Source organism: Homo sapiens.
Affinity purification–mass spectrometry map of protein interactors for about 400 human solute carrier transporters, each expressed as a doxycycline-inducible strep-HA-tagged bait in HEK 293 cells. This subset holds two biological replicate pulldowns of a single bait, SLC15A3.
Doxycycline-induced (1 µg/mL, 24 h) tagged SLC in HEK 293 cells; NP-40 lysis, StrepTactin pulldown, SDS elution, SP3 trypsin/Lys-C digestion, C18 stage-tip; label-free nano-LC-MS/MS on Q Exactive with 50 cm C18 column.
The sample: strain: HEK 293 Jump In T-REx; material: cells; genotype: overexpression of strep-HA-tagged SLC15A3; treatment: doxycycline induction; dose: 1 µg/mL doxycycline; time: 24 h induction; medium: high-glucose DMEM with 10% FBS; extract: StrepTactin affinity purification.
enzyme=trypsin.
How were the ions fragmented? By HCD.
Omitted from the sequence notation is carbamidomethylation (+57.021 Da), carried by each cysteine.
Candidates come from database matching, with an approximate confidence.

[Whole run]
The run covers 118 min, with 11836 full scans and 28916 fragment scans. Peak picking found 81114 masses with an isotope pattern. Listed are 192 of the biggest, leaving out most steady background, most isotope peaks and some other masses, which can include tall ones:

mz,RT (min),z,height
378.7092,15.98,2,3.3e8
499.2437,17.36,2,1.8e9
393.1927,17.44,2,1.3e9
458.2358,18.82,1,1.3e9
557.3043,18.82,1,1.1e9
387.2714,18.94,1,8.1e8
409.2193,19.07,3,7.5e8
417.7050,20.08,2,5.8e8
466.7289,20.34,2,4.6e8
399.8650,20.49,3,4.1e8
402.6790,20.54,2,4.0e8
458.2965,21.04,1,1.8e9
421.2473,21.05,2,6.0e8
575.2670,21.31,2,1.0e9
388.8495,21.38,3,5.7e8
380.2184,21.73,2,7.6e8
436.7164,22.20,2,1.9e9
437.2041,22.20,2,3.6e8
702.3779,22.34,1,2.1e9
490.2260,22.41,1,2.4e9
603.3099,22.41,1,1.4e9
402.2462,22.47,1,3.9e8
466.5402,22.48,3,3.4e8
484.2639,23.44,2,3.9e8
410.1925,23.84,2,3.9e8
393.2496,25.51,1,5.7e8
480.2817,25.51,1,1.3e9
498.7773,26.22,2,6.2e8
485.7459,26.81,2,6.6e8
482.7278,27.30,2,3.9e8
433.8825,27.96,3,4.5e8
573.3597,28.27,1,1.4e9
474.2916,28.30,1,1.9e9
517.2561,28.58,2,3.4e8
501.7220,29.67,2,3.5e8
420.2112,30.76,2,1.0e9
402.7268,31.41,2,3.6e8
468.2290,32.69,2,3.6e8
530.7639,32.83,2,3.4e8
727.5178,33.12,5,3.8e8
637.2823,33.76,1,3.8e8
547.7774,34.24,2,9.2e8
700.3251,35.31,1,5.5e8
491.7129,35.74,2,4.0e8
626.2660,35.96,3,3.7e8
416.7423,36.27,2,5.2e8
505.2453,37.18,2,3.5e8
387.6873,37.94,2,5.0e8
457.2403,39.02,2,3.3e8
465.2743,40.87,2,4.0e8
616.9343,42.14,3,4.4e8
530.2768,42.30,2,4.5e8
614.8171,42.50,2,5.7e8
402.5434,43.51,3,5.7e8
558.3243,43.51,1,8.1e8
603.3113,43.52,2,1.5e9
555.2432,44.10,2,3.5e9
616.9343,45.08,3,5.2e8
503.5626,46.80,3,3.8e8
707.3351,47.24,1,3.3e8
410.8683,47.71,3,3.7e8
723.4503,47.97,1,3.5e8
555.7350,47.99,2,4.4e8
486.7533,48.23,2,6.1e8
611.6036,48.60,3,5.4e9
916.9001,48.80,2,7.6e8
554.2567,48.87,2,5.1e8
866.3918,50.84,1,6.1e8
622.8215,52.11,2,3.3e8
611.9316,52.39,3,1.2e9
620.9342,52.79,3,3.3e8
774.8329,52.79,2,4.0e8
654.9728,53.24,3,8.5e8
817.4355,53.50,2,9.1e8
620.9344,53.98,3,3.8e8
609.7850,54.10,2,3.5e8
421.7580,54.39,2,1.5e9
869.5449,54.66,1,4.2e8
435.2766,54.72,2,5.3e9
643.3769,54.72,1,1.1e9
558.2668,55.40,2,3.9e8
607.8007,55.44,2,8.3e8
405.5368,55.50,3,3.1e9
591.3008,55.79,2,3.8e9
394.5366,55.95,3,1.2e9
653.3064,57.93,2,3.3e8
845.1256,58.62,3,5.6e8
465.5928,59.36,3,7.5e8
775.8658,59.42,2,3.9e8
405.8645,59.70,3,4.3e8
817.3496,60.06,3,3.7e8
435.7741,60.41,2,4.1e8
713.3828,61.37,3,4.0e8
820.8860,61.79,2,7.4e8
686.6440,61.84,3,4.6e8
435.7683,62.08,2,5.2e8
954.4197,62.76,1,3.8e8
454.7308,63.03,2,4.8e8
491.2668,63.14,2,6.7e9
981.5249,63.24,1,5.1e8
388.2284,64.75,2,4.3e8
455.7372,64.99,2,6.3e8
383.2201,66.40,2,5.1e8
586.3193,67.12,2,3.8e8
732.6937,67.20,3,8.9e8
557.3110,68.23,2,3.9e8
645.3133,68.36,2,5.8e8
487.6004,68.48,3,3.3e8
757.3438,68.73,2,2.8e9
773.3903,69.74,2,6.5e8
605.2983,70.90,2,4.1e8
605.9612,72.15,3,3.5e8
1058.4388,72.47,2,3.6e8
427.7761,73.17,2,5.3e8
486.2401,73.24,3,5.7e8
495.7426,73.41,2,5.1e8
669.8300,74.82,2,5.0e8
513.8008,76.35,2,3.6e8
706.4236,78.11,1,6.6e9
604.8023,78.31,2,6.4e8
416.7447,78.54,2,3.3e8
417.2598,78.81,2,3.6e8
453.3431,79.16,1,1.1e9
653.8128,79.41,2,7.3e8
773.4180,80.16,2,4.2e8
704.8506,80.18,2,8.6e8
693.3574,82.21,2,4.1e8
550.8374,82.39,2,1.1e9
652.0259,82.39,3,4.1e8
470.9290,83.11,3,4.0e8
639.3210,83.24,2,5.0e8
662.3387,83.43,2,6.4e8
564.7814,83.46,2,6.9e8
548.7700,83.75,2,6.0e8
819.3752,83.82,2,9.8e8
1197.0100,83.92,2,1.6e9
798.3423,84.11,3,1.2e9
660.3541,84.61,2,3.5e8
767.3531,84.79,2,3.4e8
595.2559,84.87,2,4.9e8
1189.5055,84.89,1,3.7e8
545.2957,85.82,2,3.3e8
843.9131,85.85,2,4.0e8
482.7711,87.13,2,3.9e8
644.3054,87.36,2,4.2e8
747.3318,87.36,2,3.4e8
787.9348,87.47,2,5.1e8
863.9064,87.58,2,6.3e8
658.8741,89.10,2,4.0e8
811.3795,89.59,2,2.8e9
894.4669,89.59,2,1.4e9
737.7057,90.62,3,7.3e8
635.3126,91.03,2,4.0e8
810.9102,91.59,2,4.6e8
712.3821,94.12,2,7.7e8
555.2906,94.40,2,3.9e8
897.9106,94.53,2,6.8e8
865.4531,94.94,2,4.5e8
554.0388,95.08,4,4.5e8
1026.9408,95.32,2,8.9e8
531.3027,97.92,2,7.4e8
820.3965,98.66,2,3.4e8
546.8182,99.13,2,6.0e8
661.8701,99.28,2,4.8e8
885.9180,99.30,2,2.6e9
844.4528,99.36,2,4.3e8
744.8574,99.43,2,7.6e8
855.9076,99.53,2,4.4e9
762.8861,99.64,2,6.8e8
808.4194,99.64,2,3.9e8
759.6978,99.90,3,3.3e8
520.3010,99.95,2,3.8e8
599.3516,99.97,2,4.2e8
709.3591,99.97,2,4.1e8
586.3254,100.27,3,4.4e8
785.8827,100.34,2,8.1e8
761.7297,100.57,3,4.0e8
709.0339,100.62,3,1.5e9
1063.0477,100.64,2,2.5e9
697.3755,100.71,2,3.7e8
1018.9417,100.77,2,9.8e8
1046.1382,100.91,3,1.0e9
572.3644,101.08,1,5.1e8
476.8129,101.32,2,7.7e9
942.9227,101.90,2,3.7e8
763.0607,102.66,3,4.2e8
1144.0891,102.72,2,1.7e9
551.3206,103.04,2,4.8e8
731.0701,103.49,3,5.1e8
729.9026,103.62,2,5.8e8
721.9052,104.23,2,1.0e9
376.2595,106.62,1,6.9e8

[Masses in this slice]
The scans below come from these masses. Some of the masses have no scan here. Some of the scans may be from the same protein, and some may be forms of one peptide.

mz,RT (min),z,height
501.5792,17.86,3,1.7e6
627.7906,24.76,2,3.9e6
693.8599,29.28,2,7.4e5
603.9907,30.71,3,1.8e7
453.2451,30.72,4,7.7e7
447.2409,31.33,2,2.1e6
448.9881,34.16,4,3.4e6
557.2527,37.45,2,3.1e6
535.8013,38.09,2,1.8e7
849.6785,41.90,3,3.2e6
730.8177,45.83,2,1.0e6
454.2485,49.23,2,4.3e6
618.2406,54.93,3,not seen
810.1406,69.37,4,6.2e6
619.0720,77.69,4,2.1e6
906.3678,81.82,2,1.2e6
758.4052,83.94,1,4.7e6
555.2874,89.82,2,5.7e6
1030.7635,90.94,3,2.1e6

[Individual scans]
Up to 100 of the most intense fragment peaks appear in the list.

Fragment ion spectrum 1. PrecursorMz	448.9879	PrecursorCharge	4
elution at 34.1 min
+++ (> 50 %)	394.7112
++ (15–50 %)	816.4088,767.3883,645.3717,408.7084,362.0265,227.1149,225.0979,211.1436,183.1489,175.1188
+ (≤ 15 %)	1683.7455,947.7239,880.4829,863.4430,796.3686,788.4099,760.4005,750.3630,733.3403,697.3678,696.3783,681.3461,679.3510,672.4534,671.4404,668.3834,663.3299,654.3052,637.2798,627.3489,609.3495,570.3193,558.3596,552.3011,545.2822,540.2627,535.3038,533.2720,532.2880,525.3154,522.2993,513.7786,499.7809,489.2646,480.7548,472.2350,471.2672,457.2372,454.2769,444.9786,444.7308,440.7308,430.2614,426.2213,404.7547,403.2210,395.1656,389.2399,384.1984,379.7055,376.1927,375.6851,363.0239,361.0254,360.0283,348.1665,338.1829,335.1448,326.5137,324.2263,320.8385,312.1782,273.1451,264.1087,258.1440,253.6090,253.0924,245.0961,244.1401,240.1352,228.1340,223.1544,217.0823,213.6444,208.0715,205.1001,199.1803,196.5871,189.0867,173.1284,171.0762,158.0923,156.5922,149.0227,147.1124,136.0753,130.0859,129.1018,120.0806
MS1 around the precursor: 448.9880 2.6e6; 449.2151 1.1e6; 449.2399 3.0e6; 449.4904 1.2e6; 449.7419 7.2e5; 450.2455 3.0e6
Call: SRPLAN[-17.0265]GHPILNNNHR
Match probability: 65%
From: Ceramide synthase 2 (CERS2, Q96G23), if the peptide is right
Labelled peaks: 767.3883: y6, 175.1188: y1, 408.7084: b8^2, 816.4088: b8, 227.1149: b2-17, 654.3052: y5, 750.3630: y6-17, 312.1782: y2, 513.7786: b10^2, 489.2646: y8^2, 788.4099: a8, 444.7308: p-17^4, 244.1401: b2, 375.6851: y6-17^2, 384.1984: y6^2, 540.2627: y4, 156.5922: y2^2, 679.3510: b7, 426.2213: y3, 480.7548: y8-17^2, 637.2798: y5-17, 457.2372: b9^2, 570.3193: b11^2, 326.5137: y8^3, 444.9786: p-17^4 isotope, 454.2769: b4, 525.3154: b5, 205.1001: y3-17^2, 158.0923: y1-17, 324.2263: int(PIL), 863.4430: y7-17

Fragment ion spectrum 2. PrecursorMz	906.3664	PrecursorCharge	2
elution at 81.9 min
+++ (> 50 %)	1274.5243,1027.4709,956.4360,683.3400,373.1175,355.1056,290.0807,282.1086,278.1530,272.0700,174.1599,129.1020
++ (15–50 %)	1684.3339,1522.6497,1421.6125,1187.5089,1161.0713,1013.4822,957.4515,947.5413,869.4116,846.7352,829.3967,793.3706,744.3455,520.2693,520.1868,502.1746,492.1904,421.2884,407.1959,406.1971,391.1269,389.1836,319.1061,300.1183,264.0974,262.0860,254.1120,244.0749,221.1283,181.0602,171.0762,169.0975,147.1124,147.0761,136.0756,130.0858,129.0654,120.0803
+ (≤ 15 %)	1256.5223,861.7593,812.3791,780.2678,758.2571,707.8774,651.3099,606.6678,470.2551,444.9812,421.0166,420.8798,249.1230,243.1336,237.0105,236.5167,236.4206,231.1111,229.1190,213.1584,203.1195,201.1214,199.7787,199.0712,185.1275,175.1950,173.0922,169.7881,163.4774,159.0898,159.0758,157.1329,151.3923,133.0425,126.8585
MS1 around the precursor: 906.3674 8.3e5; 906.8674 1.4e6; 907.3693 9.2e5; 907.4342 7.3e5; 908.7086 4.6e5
Call: ECTFSCASGEYLEMK
Match probability: 99%
From: Endosome/lysosome-associated apoptosis and autophagy regulator family member 2 (ELAPOR2, A8MWY0)
Labelled peaks: 373.1175: b3-18, 129.1020: y1-18, 278.1530: y2, 1274.5243: y11, 956.4360: y8, 1027.4709: y9, 290.0807: b2, 272.0700: b2-18, 683.3400: y5, 147.1124: y1, 1421.6125: y12, 1187.5089: y10, 120.0803: F immonium, 407.1959: y3, 389.1836: y3-18, 391.1269: b3, 221.1283: int(TF-28), 869.4116: y7, 136.0756: Y immonium, 520.1868: b4-18, 262.0860: a2, 1522.6497: y13, 130.0858: y1-17, 406.1971: int(EYL), 319.1061: int(SCA), 812.3791: y6, 243.1336: int(LE), 1256.5223: y11-18, 249.1230: int(TF), 133.0425: C(cam) immonium, 159.0758: int(AS), 231.1111: int(TF-18)

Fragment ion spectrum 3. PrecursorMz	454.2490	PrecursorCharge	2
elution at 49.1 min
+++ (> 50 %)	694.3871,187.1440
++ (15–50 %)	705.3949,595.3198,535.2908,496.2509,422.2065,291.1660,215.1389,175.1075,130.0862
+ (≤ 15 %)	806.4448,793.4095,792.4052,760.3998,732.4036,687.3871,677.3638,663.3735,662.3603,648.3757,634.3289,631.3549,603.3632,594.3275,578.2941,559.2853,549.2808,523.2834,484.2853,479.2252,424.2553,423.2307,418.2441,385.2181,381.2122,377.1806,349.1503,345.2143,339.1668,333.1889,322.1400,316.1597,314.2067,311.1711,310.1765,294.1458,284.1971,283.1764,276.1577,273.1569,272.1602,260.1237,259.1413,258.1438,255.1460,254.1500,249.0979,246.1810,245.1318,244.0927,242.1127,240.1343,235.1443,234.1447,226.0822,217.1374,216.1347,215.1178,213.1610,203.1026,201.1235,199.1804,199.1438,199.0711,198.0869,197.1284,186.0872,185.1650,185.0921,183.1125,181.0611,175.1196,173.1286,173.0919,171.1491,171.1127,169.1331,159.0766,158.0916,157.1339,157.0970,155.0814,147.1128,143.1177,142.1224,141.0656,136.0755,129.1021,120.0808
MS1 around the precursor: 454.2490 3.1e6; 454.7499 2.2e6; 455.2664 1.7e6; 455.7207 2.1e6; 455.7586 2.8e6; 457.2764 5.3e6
Call: TTGILMGSK
Match probability: 99%
From: Endosome/lysosome-associated apoptosis and autophagy regulator family member 2 (ELAPOR2, A8MWY0)
Labelled peaks: 705.3949: y7, 130.0862: y1-17, 422.2065: y4, 175.1075: a2, 535.2908: y5, 291.1660: y3, 203.1026: b2, 147.1128: y1, 129.1021: y1-18, 185.0921: b2-18, 284.1971: int(GIL), 806.4448: y8, 648.3757: y6, 242.1127: b3-18, 234.1447: y2, 272.1602: int(TGI), 259.1413: y5-18^2, 273.1569: y3-18, 254.1500: int(TGI-18), 216.1347: y2-18, 260.1237: b3, 687.3871: y7-18
Likely co-fragmented peptide: TIVVYGTR [z=2] - 175.1196: y1, 215.1389: b2, 314.2067: b3, 333.1889: y3, 496.2509: y4, 595.3198: y5, 694.3871: y6

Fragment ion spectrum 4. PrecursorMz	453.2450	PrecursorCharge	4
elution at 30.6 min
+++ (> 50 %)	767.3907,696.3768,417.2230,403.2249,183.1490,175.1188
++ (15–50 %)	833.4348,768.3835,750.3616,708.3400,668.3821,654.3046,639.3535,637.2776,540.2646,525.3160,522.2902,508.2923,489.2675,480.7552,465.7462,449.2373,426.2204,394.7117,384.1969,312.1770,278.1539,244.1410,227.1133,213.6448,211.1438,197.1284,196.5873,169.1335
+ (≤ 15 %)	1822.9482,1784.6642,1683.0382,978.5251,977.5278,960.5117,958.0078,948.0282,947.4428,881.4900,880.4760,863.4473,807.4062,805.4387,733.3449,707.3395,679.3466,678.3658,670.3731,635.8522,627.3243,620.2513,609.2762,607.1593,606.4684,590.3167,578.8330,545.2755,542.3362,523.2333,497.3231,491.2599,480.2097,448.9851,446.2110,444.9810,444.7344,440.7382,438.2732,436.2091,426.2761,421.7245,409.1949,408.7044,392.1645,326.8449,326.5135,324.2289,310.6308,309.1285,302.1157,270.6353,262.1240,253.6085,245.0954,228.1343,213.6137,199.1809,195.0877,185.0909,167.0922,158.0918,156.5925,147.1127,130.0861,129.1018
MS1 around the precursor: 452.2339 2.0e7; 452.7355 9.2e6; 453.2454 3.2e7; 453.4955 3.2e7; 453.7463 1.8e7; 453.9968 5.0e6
Call: SRPLANGHPILNNNHR
Match probability: 99%
From: Ceramide synthase 2 (CERS2, Q96G23)
Labelled peaks: 183.1490: int(PL-28), 696.3768: b7, 767.3907: y6, 417.2230: b8^2, 175.1188: y1, 211.1438: int(PL), 508.2923: b5-17, 833.4348: b8, 668.3821: a7, 312.1770: y2, 227.1133: b2-17, 489.2675: y8^2, 522.2902: b10^2, 750.3616: y6-17, 654.3046: y5, 426.2204: y3, 449.2373: p-17^4 isotope, 244.1410: b2, 465.7462: b9^2, 639.3535: b6, 540.2646: y4, 525.3160: b5, 637.2776: y5-17, 480.7552: y8-17^2, 384.1969: y6^2, 156.5925: y2^2, 448.9851: p-17^4, 167.0922: int(GH-28), 880.4760: y7, 578.8330: b11^2, 863.4473: y7-17, 409.1949: y3-17, 195.0877: int(GH), 324.2289: int(PIL), 440.7382: y7^2, 805.4387: a8, 635.8522: b12^2, 978.5251: y8 isotope, 270.6353: y4^2, 977.5278: y8, 438.2732: int(PILN), 228.1343: int(LN), 523.2333: y4-17, 213.6137: y3^2, 309.1285: int(NGH), 326.5135: y8^3, 262.1240: y4-17^2, 158.0918: y1-17, 678.3658: b7-18, 408.7044: b8-17^2, 679.3466: b7-17

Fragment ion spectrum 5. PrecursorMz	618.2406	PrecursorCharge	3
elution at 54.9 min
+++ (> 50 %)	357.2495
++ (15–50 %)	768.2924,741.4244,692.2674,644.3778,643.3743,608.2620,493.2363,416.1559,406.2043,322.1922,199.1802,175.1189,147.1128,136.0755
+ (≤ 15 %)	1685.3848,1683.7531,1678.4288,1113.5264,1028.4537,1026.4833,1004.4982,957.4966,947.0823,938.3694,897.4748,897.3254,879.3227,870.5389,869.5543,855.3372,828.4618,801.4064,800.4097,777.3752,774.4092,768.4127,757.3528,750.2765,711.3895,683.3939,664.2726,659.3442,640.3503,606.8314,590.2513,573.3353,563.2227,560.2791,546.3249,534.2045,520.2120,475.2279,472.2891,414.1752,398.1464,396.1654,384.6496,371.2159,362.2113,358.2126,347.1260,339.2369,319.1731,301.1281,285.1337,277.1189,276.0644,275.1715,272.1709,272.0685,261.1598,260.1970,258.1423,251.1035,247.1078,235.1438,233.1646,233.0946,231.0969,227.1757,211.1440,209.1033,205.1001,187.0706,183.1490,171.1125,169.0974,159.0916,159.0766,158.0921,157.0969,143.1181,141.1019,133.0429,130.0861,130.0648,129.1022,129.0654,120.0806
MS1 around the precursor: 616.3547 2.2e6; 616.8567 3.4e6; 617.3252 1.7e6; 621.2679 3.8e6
Call: DYHFEYTECDSSGSR
Match probability: 99%
From: Endosome/lysosome-associated apoptosis and autophagy regulator family member 2 (ELAPOR2, A8MWY0)
Labelled peaks: 493.2363: y5, 136.0755: Y immonium, 608.2620: y6, 416.1559: b3, 768.2924: y7, 692.2674: b5, 406.2043: y4, 175.1189: y1, 133.0429: C(cam) immonium, 319.1731: y3, 563.2227: b4, 855.3372: b6, 120.0806: F immonium, 938.3694: b7-18, 398.1464: b3-18, 879.3227: y8-18, 475.2279: y5-18, 158.0921: y1-17, 664.2726: a5, 414.1752: int(HFE), 251.1035: a2, 396.1654: int(HFE-18), 590.2513: y6-18, 750.2765: y7-18, 534.2045: b8-18^2, 384.6496: y7^2
Likely co-fragmented peptide: RGLGAGAGAGEESPATSLPR [z=3] - 272.1709: y2, 472.2891: y4, 573.3353: y5, 640.3503: b8, 711.3895: b9, 741.4244: y7, 768.4127: b10, 828.4618: y8, 957.4966: y9, 1113.5264: b13

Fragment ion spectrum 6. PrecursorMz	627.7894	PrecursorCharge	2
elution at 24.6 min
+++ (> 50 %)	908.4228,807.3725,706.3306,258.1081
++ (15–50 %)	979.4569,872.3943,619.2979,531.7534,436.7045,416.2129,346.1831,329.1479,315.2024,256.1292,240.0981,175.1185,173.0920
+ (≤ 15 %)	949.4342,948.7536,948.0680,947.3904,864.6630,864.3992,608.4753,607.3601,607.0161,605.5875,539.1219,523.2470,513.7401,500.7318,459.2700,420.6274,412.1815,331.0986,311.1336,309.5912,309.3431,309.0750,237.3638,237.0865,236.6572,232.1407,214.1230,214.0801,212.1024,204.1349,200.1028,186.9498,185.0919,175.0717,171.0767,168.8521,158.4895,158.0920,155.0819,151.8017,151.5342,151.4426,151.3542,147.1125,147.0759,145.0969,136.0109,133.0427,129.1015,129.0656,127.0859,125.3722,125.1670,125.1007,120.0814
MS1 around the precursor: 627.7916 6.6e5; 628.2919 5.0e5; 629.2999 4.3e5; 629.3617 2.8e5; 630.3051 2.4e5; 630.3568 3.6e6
Call: SSTATTSCINGR
Match probability: 99%
From: Endosome/lysosome-associated apoptosis and autophagy regulator family member 2 (ELAPOR2, A8MWY0)
Labelled peaks: 908.4228: y8, 807.3725: y7, 706.3306: y6, 258.1081: b3-18, 979.4569: y9, 619.2979: y5, 346.1831: y3, 175.1185: y1, 531.7534: y10-18^2, 173.0920: int(TA), 329.1479: b4-18, 232.1407: y2, 459.2700: y4, 175.0717: b2, 145.0969: int(TA-28), 158.0920: y1-17, 147.0759: a2, 155.0819: int(TA-18), 133.0427: C(cam) immonium

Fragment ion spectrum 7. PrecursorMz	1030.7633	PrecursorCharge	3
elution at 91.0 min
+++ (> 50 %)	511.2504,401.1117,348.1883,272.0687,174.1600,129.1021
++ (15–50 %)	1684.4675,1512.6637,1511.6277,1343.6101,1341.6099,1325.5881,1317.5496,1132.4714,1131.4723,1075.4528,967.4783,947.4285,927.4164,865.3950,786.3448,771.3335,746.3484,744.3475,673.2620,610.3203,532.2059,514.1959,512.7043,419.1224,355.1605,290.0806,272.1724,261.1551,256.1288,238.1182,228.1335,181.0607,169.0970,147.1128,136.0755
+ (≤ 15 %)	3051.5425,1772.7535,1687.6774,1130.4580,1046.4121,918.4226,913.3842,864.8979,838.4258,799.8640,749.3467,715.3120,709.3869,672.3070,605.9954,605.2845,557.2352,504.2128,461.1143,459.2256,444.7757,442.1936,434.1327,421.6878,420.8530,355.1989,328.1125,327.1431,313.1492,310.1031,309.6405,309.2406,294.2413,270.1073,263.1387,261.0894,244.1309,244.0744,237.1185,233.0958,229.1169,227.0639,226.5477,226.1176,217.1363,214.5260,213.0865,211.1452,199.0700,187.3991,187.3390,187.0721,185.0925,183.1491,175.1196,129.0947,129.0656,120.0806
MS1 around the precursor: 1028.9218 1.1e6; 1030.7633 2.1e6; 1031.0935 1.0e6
Call: ECELPAADSCAIMEGEDNEEEVVYSNK isolated at M+2
Match probability: 99%
From: Endosome/lysosome-associated apoptosis and autophagy regulator family member 2 (ELAPOR2, A8MWY0)
Labelled peaks: 511.2504: y4, 129.1021: y1-18, 401.1117: b3-18, 348.1883: y3, 272.0687: b2-18, 610.3203: y5, 355.1605: int(PAAD), 419.1224: b3, 261.1551: y2, 256.1288: y4^2, 290.0806: b2, 136.0755: Y immonium, 1325.5881: y11, 532.2059: b4, 147.1128: y1, 1317.5496: b12, 514.1959: b4-18, 771.3335: b7, 967.4783: y8, 709.3869: y6, 504.2128: a4, 838.4258: y7, 434.1327: int(ADSC), 442.1936: int(PAADS), 355.1989: y6^2, 244.1309: y2-17

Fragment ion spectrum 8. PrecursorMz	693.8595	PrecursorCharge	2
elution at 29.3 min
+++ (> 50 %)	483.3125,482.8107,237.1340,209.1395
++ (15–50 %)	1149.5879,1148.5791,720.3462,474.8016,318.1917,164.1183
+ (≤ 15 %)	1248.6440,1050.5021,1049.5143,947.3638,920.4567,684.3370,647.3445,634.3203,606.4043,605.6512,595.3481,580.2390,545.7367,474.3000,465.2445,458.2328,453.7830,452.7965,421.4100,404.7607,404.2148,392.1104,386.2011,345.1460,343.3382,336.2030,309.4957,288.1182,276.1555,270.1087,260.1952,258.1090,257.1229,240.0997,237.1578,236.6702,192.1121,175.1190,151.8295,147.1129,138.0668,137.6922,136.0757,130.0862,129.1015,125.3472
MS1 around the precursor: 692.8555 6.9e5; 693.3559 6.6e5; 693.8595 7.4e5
Call: no reliable match

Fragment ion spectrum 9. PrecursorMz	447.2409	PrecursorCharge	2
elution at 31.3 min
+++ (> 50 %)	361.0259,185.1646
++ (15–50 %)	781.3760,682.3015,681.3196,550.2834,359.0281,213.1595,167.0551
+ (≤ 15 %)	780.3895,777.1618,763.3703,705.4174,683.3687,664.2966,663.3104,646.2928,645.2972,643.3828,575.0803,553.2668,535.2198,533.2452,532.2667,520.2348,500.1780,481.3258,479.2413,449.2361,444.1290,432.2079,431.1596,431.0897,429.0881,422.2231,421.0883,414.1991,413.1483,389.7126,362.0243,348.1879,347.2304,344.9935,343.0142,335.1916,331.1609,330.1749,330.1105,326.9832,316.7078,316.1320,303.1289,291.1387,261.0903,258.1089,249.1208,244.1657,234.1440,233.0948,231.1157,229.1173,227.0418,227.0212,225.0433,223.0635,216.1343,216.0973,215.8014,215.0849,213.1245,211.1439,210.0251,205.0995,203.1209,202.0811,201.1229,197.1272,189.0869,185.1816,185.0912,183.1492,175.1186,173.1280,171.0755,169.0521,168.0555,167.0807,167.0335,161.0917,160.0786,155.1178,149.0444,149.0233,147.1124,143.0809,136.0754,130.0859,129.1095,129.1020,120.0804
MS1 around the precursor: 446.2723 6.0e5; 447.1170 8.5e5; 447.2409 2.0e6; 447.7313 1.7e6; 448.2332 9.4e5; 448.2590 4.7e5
Call: LVMTTNSK
Match probability: 99%
From: Endosome/lysosome-associated apoptosis and autophagy regulator family member 2 (ELAPOR2, A8MWY0)
Labelled peaks: 185.1646: a2, 681.3196: y6, 213.1595: b2, 550.2834: y5, 664.2966: y6-17, 234.1440: y2, 449.2361: y4, 129.1020: y1-18, 348.1879: y3, 147.1124: y1, 780.3895: y7, 663.3104: y6-18, 331.1609: y3-17, 216.1343: y2-18, 130.0859: y1-17, 432.2079: y4-17, 532.2667: y5-18, 303.1289: int(TNS), 763.3703: y7-17, 330.1749: y3-18

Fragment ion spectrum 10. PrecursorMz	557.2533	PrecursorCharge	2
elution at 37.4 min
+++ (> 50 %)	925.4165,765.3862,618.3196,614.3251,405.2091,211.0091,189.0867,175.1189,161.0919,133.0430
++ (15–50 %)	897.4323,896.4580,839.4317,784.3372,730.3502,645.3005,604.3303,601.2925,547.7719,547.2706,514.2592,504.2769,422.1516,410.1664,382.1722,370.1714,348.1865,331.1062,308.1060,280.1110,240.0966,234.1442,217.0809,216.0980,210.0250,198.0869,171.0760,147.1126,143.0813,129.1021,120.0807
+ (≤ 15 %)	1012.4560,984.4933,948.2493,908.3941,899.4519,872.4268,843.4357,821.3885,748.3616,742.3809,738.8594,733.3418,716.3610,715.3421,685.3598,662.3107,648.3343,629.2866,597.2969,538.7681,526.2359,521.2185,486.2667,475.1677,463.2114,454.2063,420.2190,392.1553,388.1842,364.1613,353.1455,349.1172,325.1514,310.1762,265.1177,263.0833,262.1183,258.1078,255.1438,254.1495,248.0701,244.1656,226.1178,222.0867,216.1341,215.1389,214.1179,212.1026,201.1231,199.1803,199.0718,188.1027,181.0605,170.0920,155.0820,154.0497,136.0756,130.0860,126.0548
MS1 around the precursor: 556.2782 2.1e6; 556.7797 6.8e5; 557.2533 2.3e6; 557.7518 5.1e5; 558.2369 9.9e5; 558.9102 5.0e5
Call: TSCFNVGNSK
Match probability: 99%
From: Endosome/lysosome-associated apoptosis and autophagy regulator family member 2 (ELAPOR2, A8MWY0)
Labelled peaks: 405.2091: y4, 133.0430: C(cam) immonium, 765.3862: y7, 618.3196: y6, 189.0867: b2, 161.0919: a2, 925.4165: y8, 504.2769: y5, 129.1021: y1-18, 171.0760: b2-18, 422.1516: int(CFN), 234.1442: y2, 331.1062: b3-18, 147.1126: y1, 348.1865: y3, 120.0807: F immonium, 601.2925: y6-17, 908.3941: y8-17, 1012.4560: y9, 130.0860: y1-17, 748.3616: y7-17, 463.2114: y8^2, 454.2063: y8-18^2, 349.1172: b3, 388.1842: y4-17, 216.1341: y2-18, 521.2185: int(CFNV), 486.2667: y5-18
Likely co-fragmented peptide: QSGPGAPNLDR [z=2] - 175.1189: y1, 216.0980: b2, 370.1714: b4, 614.3251: y5, 685.3598: y6, 742.3809: y7, 839.4317: y8, 896.4580: y9

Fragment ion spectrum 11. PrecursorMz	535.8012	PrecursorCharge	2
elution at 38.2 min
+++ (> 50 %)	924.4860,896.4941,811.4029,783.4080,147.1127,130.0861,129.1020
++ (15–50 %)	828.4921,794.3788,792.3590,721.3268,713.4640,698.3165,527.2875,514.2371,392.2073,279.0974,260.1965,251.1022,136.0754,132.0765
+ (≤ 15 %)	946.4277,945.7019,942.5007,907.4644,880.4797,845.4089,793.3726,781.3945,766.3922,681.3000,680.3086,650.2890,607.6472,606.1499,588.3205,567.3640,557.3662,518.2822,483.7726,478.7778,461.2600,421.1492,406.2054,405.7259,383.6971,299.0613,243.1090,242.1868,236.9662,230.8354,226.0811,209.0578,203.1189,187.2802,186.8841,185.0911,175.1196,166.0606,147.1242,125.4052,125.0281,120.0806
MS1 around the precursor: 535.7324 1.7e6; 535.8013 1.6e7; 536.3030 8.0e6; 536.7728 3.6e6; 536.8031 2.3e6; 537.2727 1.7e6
Call: NQDRPSLLK
Match probability: 99%
From: Ceramide synthase 2 (CERS2, Q96G23)
Labelled peaks: 811.4029: b7, 147.1127: y1, 896.4941: a8, 783.4080: a7, 924.4860: b8, 130.0861: y1-17, 129.1020: y1-18, 260.1965: y2, 698.3165: b6, 828.4921: y7, 527.2875: p-17^2, 794.3788: b7-17, 514.2371: b4, 713.4640: y6, 243.1090: b2, 478.7778: y8^2, 226.0811: b2-17, 681.3000: b6-17, 557.3662: y5, 907.4644: b8-17, 406.2054: b7^2, 680.3086: b6-18, 242.1868: y2-18, 185.0911: int(PS)

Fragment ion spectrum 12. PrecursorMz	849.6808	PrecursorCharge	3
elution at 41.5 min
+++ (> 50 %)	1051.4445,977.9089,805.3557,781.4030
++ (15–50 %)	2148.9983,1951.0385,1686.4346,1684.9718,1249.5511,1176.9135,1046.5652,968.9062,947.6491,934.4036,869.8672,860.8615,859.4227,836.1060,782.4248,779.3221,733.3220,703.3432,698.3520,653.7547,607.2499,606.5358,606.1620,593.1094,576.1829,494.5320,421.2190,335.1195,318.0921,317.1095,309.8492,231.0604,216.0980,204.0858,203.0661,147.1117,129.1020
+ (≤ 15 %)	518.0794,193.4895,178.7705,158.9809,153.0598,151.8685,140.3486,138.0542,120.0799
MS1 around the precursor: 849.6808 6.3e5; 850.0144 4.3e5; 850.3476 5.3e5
Call: DDSQFSEEGSSECTERPPCTTK
Match probability: 99%
From: Endosome/lysosome-associated apoptosis and autophagy regulator family member 2 (ELAPOR2, A8MWY0)
Labelled peaks: 977.9089: y17^2, 805.3557: y14^2, 1051.4445: y18^2, 934.4036: y16^2, 231.0604: b2, 869.8672: y15^2, 129.1020: y1-18, 733.3220: y12^2, 860.8615: y15-18^2, 318.0921: b3, 703.3432: y6, 216.0980: int(SQ), 1249.5511: y10, 968.9062: y17-18^2, 421.2190: y7-18^2, 203.0661: a2, 147.1117: y1, 576.1829: b5-17, 120.0799: F immonium

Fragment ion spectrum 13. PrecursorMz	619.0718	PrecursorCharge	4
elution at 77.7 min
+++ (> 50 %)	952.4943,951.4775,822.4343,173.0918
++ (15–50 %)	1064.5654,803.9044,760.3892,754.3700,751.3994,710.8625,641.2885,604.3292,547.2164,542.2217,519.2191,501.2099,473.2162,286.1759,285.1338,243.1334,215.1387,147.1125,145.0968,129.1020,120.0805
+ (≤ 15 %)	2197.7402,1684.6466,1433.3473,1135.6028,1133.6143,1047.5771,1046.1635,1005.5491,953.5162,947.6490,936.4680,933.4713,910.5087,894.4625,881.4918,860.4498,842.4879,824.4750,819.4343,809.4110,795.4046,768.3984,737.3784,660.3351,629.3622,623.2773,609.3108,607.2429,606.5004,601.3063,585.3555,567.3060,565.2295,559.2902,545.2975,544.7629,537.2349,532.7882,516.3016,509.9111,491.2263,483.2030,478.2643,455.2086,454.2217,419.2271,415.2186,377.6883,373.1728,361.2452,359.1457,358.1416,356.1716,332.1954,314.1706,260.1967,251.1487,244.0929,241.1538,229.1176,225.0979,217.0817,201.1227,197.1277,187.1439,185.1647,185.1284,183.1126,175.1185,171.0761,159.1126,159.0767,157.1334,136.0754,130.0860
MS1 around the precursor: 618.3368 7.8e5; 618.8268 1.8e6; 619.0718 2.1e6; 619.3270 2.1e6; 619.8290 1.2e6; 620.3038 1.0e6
Call: HSSTEVLLSVTGEQYGRPISGQK
Match probability: 99%
From: Stromal cell-derived factor 2 (SDF2, Q99470)
Labelled peaks: 641.2885: b6, 751.3994: y14-18^2, 710.8625: y13^2, 147.1125: y1, 129.1020: y1-18, 754.3700: b7, 803.9044: y15^2, 760.3892: y14^2, 542.2217: b5, 130.0860: y1-17, 842.4879: y8, 660.3351: y12^2, 136.0754: Y immonium, 860.4498: y16^2, 225.0979: b2, 795.4046: y15-17^2, 1005.5491: y9, 824.4750: y8-18, 629.3622: y6, 1133.6143: y10, 377.6883: b7^2, 936.4680: b9-18, 567.3060: y10^2, 332.1954: y3, 623.2773: b6-18, 419.2271: y4

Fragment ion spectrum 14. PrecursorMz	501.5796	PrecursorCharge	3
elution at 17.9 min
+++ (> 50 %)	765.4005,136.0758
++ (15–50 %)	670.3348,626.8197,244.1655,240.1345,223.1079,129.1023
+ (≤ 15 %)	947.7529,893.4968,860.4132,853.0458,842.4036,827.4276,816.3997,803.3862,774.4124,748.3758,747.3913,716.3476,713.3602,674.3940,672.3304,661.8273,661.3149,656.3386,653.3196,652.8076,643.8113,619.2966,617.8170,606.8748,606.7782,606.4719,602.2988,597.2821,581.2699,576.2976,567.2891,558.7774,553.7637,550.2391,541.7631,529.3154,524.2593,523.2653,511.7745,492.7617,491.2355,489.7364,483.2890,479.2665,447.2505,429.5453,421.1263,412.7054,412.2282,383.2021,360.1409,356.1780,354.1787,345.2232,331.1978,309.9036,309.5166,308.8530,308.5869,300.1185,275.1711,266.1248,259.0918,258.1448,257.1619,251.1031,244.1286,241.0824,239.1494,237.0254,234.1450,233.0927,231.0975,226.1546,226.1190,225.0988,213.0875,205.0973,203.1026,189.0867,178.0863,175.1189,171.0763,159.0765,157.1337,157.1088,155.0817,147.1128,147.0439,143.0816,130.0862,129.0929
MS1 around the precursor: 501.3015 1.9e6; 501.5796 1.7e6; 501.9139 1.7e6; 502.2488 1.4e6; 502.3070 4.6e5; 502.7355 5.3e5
Call: YSTEEKPQQHQK
Match probability: 99%
From: m-AAA protease-interacting protein 1, mitochondrial (MAIP1, Q8WWC4)
Labelled peaks: 136.0758: Y immonium, 765.4005: y6, 129.1023: y1-18, 223.1079: a2, 626.8197: y10^2, 670.3348: y11^2, 258.1448: y2-17, 231.0975: int(TE), 251.1031: b2, 748.3758: y6-17, 447.2505: y7^2, 203.1026: int(TE-28), 147.1128: y1, 412.2282: y3, 619.2966: int(PQQHQ), 383.2021: y6^2, 576.2976: y9^2, 511.7745: y8^2, 567.2891: y9-18^2, 226.1546: int(KP), 893.4968: y7, 491.2355: int(PQQH), 171.0763: int(ST-18), 257.1619: y2-18, 130.0862: y1-17, 226.1190: int(PQ), 523.2653: y4-17, 275.1711: y2, 266.1248: int(QH), 259.0918: int(EE), 661.8273: y11-17^2, 233.0927: b2-18, 189.0867: int(ST), 354.1787: int(PQQ), 617.8170: y10-18^2, 360.1409: int(TEE), 241.0824: int(EE-18), 213.0875: int(TE-18)

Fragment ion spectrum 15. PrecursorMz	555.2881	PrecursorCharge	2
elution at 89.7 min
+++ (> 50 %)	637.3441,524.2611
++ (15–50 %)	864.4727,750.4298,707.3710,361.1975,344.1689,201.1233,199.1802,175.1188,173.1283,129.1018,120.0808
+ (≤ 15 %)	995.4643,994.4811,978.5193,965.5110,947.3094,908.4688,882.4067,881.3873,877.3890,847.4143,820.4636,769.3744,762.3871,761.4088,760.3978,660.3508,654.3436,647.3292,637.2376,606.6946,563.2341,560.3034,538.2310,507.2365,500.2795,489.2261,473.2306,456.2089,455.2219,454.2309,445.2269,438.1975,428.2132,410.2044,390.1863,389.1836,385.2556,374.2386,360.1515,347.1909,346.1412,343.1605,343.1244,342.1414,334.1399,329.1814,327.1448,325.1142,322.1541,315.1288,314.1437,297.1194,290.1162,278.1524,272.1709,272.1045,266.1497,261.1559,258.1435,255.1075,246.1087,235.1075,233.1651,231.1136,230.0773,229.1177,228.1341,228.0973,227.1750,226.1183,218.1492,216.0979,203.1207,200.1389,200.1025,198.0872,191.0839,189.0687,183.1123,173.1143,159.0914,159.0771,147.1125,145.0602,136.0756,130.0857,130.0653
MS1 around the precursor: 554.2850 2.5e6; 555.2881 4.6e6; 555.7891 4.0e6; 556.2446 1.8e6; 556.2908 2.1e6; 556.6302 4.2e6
Call: SGTNILYWR
Match probability: 99%
From: Endosome/lysosome-associated apoptosis and autophagy regulator family member 2 (ELAPOR2, A8MWY0)
Labelled peaks: 637.3441: y4, 524.2611: y3, 864.4727: y6, 750.4298: y5, 175.1188: y1, 361.1975: y2, 344.1689: y2-17, 159.0914: W immonium, 342.1414: b4-18, 343.1244: b4-17, 473.2306: b5, 136.0756: Y immonium, 145.0602: b2, 507.2365: y3-17, 246.1087: b3, 360.1515: b4, 228.0973: b3-18, 329.1814: int(TNI), 965.5110: y7, 455.2219: b5-18, 456.2089: b5-17

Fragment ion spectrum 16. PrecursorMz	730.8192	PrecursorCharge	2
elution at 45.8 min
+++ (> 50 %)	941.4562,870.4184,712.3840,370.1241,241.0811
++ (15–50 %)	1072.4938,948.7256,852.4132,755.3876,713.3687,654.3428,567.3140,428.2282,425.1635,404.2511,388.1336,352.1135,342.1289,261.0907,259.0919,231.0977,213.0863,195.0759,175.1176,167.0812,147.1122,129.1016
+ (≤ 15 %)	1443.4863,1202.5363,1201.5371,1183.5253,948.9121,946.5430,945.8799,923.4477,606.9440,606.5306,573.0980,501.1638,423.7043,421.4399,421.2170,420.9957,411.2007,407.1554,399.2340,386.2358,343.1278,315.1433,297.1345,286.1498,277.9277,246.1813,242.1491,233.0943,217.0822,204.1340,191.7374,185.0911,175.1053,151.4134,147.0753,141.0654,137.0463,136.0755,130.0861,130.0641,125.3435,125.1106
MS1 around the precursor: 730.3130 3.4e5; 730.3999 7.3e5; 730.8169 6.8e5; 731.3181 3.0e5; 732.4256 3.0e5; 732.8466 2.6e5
Call: EEEMADTSYGTVK isolated at M+1
Match probability: 99%
From: Sodium/bile acid cotransporter 4 (SLC10A4, Q96EP9)
Labelled peaks: 370.1241: b3-18, 241.0811: b2-18, 941.4562: y9, 870.4184: y8, 231.0977: a2, 755.3876: y7, 259.0919: b2, 404.2511: y4, 567.3140: y5, 654.3428: y6, 388.1336: b3, 1072.4938: y10, 147.1122: y1, 129.1016: y1-18, 852.4132: y8-18, 261.0907: int(EM), 130.0861: y1-17, 923.4477: y9-18, 501.1638: b4-18, 1202.5363: y11 isotope, 136.0755: Y immonium, 217.0822: int(DT), 1201.5371: y11, 246.1813: y2, 1183.5253: y11-18, 233.0943: int(EM-28), 386.2358: y4-18

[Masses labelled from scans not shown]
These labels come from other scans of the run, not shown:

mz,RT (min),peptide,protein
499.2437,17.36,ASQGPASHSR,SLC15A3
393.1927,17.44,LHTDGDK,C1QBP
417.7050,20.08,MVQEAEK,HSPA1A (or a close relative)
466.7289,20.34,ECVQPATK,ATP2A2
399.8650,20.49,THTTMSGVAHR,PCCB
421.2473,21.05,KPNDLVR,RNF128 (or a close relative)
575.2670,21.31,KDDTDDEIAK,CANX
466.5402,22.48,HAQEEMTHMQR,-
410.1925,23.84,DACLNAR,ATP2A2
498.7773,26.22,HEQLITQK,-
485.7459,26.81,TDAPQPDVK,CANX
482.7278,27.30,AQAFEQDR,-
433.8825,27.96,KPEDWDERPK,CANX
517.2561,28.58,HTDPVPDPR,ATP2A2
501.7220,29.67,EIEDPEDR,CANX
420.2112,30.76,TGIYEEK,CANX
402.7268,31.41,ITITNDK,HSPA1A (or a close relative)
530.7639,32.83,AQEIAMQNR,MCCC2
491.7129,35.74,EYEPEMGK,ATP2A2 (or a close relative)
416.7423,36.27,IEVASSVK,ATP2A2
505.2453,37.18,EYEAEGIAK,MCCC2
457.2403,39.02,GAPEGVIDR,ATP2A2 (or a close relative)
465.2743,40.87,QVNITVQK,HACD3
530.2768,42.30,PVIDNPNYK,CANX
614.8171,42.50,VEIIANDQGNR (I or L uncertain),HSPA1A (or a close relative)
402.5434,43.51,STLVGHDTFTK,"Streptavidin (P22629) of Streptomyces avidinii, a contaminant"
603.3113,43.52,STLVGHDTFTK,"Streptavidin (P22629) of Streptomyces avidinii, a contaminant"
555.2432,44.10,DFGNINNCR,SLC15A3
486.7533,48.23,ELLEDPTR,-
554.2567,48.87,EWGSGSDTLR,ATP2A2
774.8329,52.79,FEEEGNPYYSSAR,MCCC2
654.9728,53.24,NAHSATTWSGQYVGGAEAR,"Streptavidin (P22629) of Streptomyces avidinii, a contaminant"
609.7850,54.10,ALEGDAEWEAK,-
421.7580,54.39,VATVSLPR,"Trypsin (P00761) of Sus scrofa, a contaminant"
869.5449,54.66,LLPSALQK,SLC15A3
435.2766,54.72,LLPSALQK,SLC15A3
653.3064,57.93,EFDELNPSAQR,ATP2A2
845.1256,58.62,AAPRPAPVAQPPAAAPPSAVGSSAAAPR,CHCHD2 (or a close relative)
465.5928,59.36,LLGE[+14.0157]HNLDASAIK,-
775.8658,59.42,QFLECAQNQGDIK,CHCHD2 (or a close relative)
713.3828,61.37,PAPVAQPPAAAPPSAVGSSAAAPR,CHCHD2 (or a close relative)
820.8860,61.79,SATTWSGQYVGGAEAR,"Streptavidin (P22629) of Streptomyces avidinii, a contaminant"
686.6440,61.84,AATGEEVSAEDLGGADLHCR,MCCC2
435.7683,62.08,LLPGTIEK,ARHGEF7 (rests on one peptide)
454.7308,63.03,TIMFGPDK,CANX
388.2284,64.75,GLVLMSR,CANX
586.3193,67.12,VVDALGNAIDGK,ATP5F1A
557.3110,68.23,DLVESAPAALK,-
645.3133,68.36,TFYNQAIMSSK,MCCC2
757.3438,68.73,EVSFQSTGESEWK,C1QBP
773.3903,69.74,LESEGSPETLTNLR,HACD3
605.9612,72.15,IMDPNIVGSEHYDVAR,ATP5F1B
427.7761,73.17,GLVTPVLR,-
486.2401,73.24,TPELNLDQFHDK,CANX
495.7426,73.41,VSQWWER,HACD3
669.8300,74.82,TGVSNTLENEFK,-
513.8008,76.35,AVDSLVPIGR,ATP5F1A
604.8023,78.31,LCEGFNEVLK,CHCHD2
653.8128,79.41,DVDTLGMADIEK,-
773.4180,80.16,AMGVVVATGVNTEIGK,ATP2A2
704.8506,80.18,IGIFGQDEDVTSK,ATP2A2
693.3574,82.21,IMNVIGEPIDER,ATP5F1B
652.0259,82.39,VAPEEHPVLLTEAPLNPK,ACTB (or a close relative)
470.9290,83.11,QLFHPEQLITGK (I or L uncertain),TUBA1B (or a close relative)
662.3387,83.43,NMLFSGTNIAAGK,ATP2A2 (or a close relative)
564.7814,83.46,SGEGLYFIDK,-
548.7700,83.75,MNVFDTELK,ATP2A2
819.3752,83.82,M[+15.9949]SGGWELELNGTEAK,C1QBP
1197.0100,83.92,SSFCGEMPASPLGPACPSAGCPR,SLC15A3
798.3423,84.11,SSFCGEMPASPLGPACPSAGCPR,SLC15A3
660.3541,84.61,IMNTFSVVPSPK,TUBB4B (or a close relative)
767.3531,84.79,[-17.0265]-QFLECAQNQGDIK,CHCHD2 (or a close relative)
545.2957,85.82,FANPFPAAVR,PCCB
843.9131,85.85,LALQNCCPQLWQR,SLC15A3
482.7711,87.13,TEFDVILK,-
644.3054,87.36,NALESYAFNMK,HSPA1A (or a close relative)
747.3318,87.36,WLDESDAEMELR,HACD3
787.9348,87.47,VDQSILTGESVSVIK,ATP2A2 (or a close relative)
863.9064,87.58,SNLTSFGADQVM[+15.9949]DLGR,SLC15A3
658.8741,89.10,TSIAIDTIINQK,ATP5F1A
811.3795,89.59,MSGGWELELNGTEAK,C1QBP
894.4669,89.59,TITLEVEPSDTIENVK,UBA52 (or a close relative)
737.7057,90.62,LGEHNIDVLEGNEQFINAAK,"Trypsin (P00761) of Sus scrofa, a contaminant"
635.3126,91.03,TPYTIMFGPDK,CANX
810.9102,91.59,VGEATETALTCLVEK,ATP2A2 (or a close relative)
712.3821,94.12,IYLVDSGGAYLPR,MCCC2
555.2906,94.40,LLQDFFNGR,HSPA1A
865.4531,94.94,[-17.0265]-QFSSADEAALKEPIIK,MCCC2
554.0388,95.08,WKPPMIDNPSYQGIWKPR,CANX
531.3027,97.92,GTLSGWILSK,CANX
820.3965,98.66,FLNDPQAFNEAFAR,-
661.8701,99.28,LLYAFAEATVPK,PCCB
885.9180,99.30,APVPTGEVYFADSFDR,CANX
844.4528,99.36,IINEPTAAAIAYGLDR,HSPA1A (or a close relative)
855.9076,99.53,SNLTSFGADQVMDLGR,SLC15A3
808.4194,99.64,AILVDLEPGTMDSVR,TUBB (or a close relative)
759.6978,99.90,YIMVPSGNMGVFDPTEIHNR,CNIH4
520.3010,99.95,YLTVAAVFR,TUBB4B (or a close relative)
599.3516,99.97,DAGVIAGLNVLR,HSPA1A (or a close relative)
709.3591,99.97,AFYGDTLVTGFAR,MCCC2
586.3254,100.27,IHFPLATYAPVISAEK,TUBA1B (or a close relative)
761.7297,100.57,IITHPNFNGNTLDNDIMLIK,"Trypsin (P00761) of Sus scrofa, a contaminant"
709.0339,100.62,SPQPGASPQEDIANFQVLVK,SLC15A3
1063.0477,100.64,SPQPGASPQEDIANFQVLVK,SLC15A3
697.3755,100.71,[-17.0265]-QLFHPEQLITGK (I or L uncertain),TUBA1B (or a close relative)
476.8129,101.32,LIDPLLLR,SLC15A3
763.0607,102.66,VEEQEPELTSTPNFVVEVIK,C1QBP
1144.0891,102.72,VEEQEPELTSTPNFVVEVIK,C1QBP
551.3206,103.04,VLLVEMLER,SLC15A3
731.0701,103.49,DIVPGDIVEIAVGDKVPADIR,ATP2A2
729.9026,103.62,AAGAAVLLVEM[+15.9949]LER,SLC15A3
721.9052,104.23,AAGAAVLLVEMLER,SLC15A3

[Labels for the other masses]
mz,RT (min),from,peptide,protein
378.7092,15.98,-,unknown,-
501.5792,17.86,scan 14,YSTEEKPQQHQK,MAIP1
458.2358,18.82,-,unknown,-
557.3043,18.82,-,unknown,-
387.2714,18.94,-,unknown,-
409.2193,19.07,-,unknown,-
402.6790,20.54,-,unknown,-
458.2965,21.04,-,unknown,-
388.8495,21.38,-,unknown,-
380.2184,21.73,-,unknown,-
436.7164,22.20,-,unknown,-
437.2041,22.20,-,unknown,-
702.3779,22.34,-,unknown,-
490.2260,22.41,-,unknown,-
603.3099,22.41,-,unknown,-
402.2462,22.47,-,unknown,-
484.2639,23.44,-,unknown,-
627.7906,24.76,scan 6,SSTATTSCINGR,ELAPOR2
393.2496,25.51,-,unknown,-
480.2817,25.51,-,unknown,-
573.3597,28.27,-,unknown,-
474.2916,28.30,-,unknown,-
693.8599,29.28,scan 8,unknown,-
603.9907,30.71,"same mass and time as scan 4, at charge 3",SRPLANGHPILNNNHR,CERS2
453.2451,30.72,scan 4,SRPLANGHPILNNNHR,CERS2
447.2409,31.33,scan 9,LVMTTNSK,ELAPOR2
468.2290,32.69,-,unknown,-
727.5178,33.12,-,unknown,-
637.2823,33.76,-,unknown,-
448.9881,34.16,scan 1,SRPLAN[-17.0265]GHPILNNNHR (uncertain),"CERS2, if the peptide is right"
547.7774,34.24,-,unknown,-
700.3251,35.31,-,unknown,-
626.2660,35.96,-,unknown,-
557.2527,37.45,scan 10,TSCFNVGNSK,ELAPOR2
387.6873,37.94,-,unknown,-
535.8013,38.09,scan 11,NQDRPSLLK,CERS2
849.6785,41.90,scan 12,DDSQFSEEGSSECTERPPCTTK,ELAPOR2
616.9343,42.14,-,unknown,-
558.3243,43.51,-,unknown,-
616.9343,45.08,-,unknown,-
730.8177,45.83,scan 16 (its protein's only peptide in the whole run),EEEMADTSYGTVK isolated at M+1,SLC10A4 (rests on one peptide)
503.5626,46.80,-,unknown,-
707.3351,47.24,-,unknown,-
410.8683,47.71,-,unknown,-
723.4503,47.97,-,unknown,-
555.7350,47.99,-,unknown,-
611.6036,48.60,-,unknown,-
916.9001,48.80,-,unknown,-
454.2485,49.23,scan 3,TTGILMGSK,ELAPOR2
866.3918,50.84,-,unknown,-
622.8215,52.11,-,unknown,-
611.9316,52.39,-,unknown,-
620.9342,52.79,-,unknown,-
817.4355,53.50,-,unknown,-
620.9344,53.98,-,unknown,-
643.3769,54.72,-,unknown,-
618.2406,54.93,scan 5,DYHFEYTECDSSGSR,ELAPOR2
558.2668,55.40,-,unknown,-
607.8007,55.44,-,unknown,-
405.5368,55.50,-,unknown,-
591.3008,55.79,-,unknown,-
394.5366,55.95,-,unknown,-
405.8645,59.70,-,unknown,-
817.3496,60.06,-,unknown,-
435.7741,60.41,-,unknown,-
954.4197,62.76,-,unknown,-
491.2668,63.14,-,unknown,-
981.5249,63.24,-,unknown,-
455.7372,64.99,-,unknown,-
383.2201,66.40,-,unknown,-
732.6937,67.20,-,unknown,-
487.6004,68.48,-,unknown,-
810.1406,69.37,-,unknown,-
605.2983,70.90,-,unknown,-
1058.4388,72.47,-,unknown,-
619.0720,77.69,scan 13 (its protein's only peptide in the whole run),HSSTEVLLSVTGEQYGRPISGQK,SDF2 (rests on one peptide)
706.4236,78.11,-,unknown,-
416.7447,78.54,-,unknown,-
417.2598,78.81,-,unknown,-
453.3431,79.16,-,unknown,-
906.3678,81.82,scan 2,ECTFSCASGEYLEMK,ELAPOR2
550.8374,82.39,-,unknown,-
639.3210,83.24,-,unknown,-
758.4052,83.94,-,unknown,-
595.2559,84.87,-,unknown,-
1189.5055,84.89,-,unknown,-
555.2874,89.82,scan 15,SGTNILYWR,ELAPOR2
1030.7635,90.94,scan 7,ECELPAADSCAIMEGEDNEEEVVYSNK isolated at M+2,ELAPOR2
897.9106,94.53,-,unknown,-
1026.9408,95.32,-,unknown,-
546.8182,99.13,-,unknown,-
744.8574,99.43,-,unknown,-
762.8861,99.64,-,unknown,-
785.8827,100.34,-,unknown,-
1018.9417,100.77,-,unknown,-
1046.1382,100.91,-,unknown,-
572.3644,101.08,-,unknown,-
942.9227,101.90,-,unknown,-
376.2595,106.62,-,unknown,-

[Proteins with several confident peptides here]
- Scans 2, 3, 5, 6, 7, 9, 10, 12 and 15: 9 peptides of Endosome/lysosome-associated apoptosis and autophagy regulator family member 2 (ELAPOR2, A8MWY0). These scans cover residues 65-79, 102-116, 252-269, 328-349, 452-461, 820-831 and 963-997 of its 1029 residues.
- Scans 4 and 11: 2 peptides of Ceramide synthase 2 (CERS2, Q96G23). These scans cover residues 123-131 and 362-377 of its 380 residues. Scan 1 may belong here too.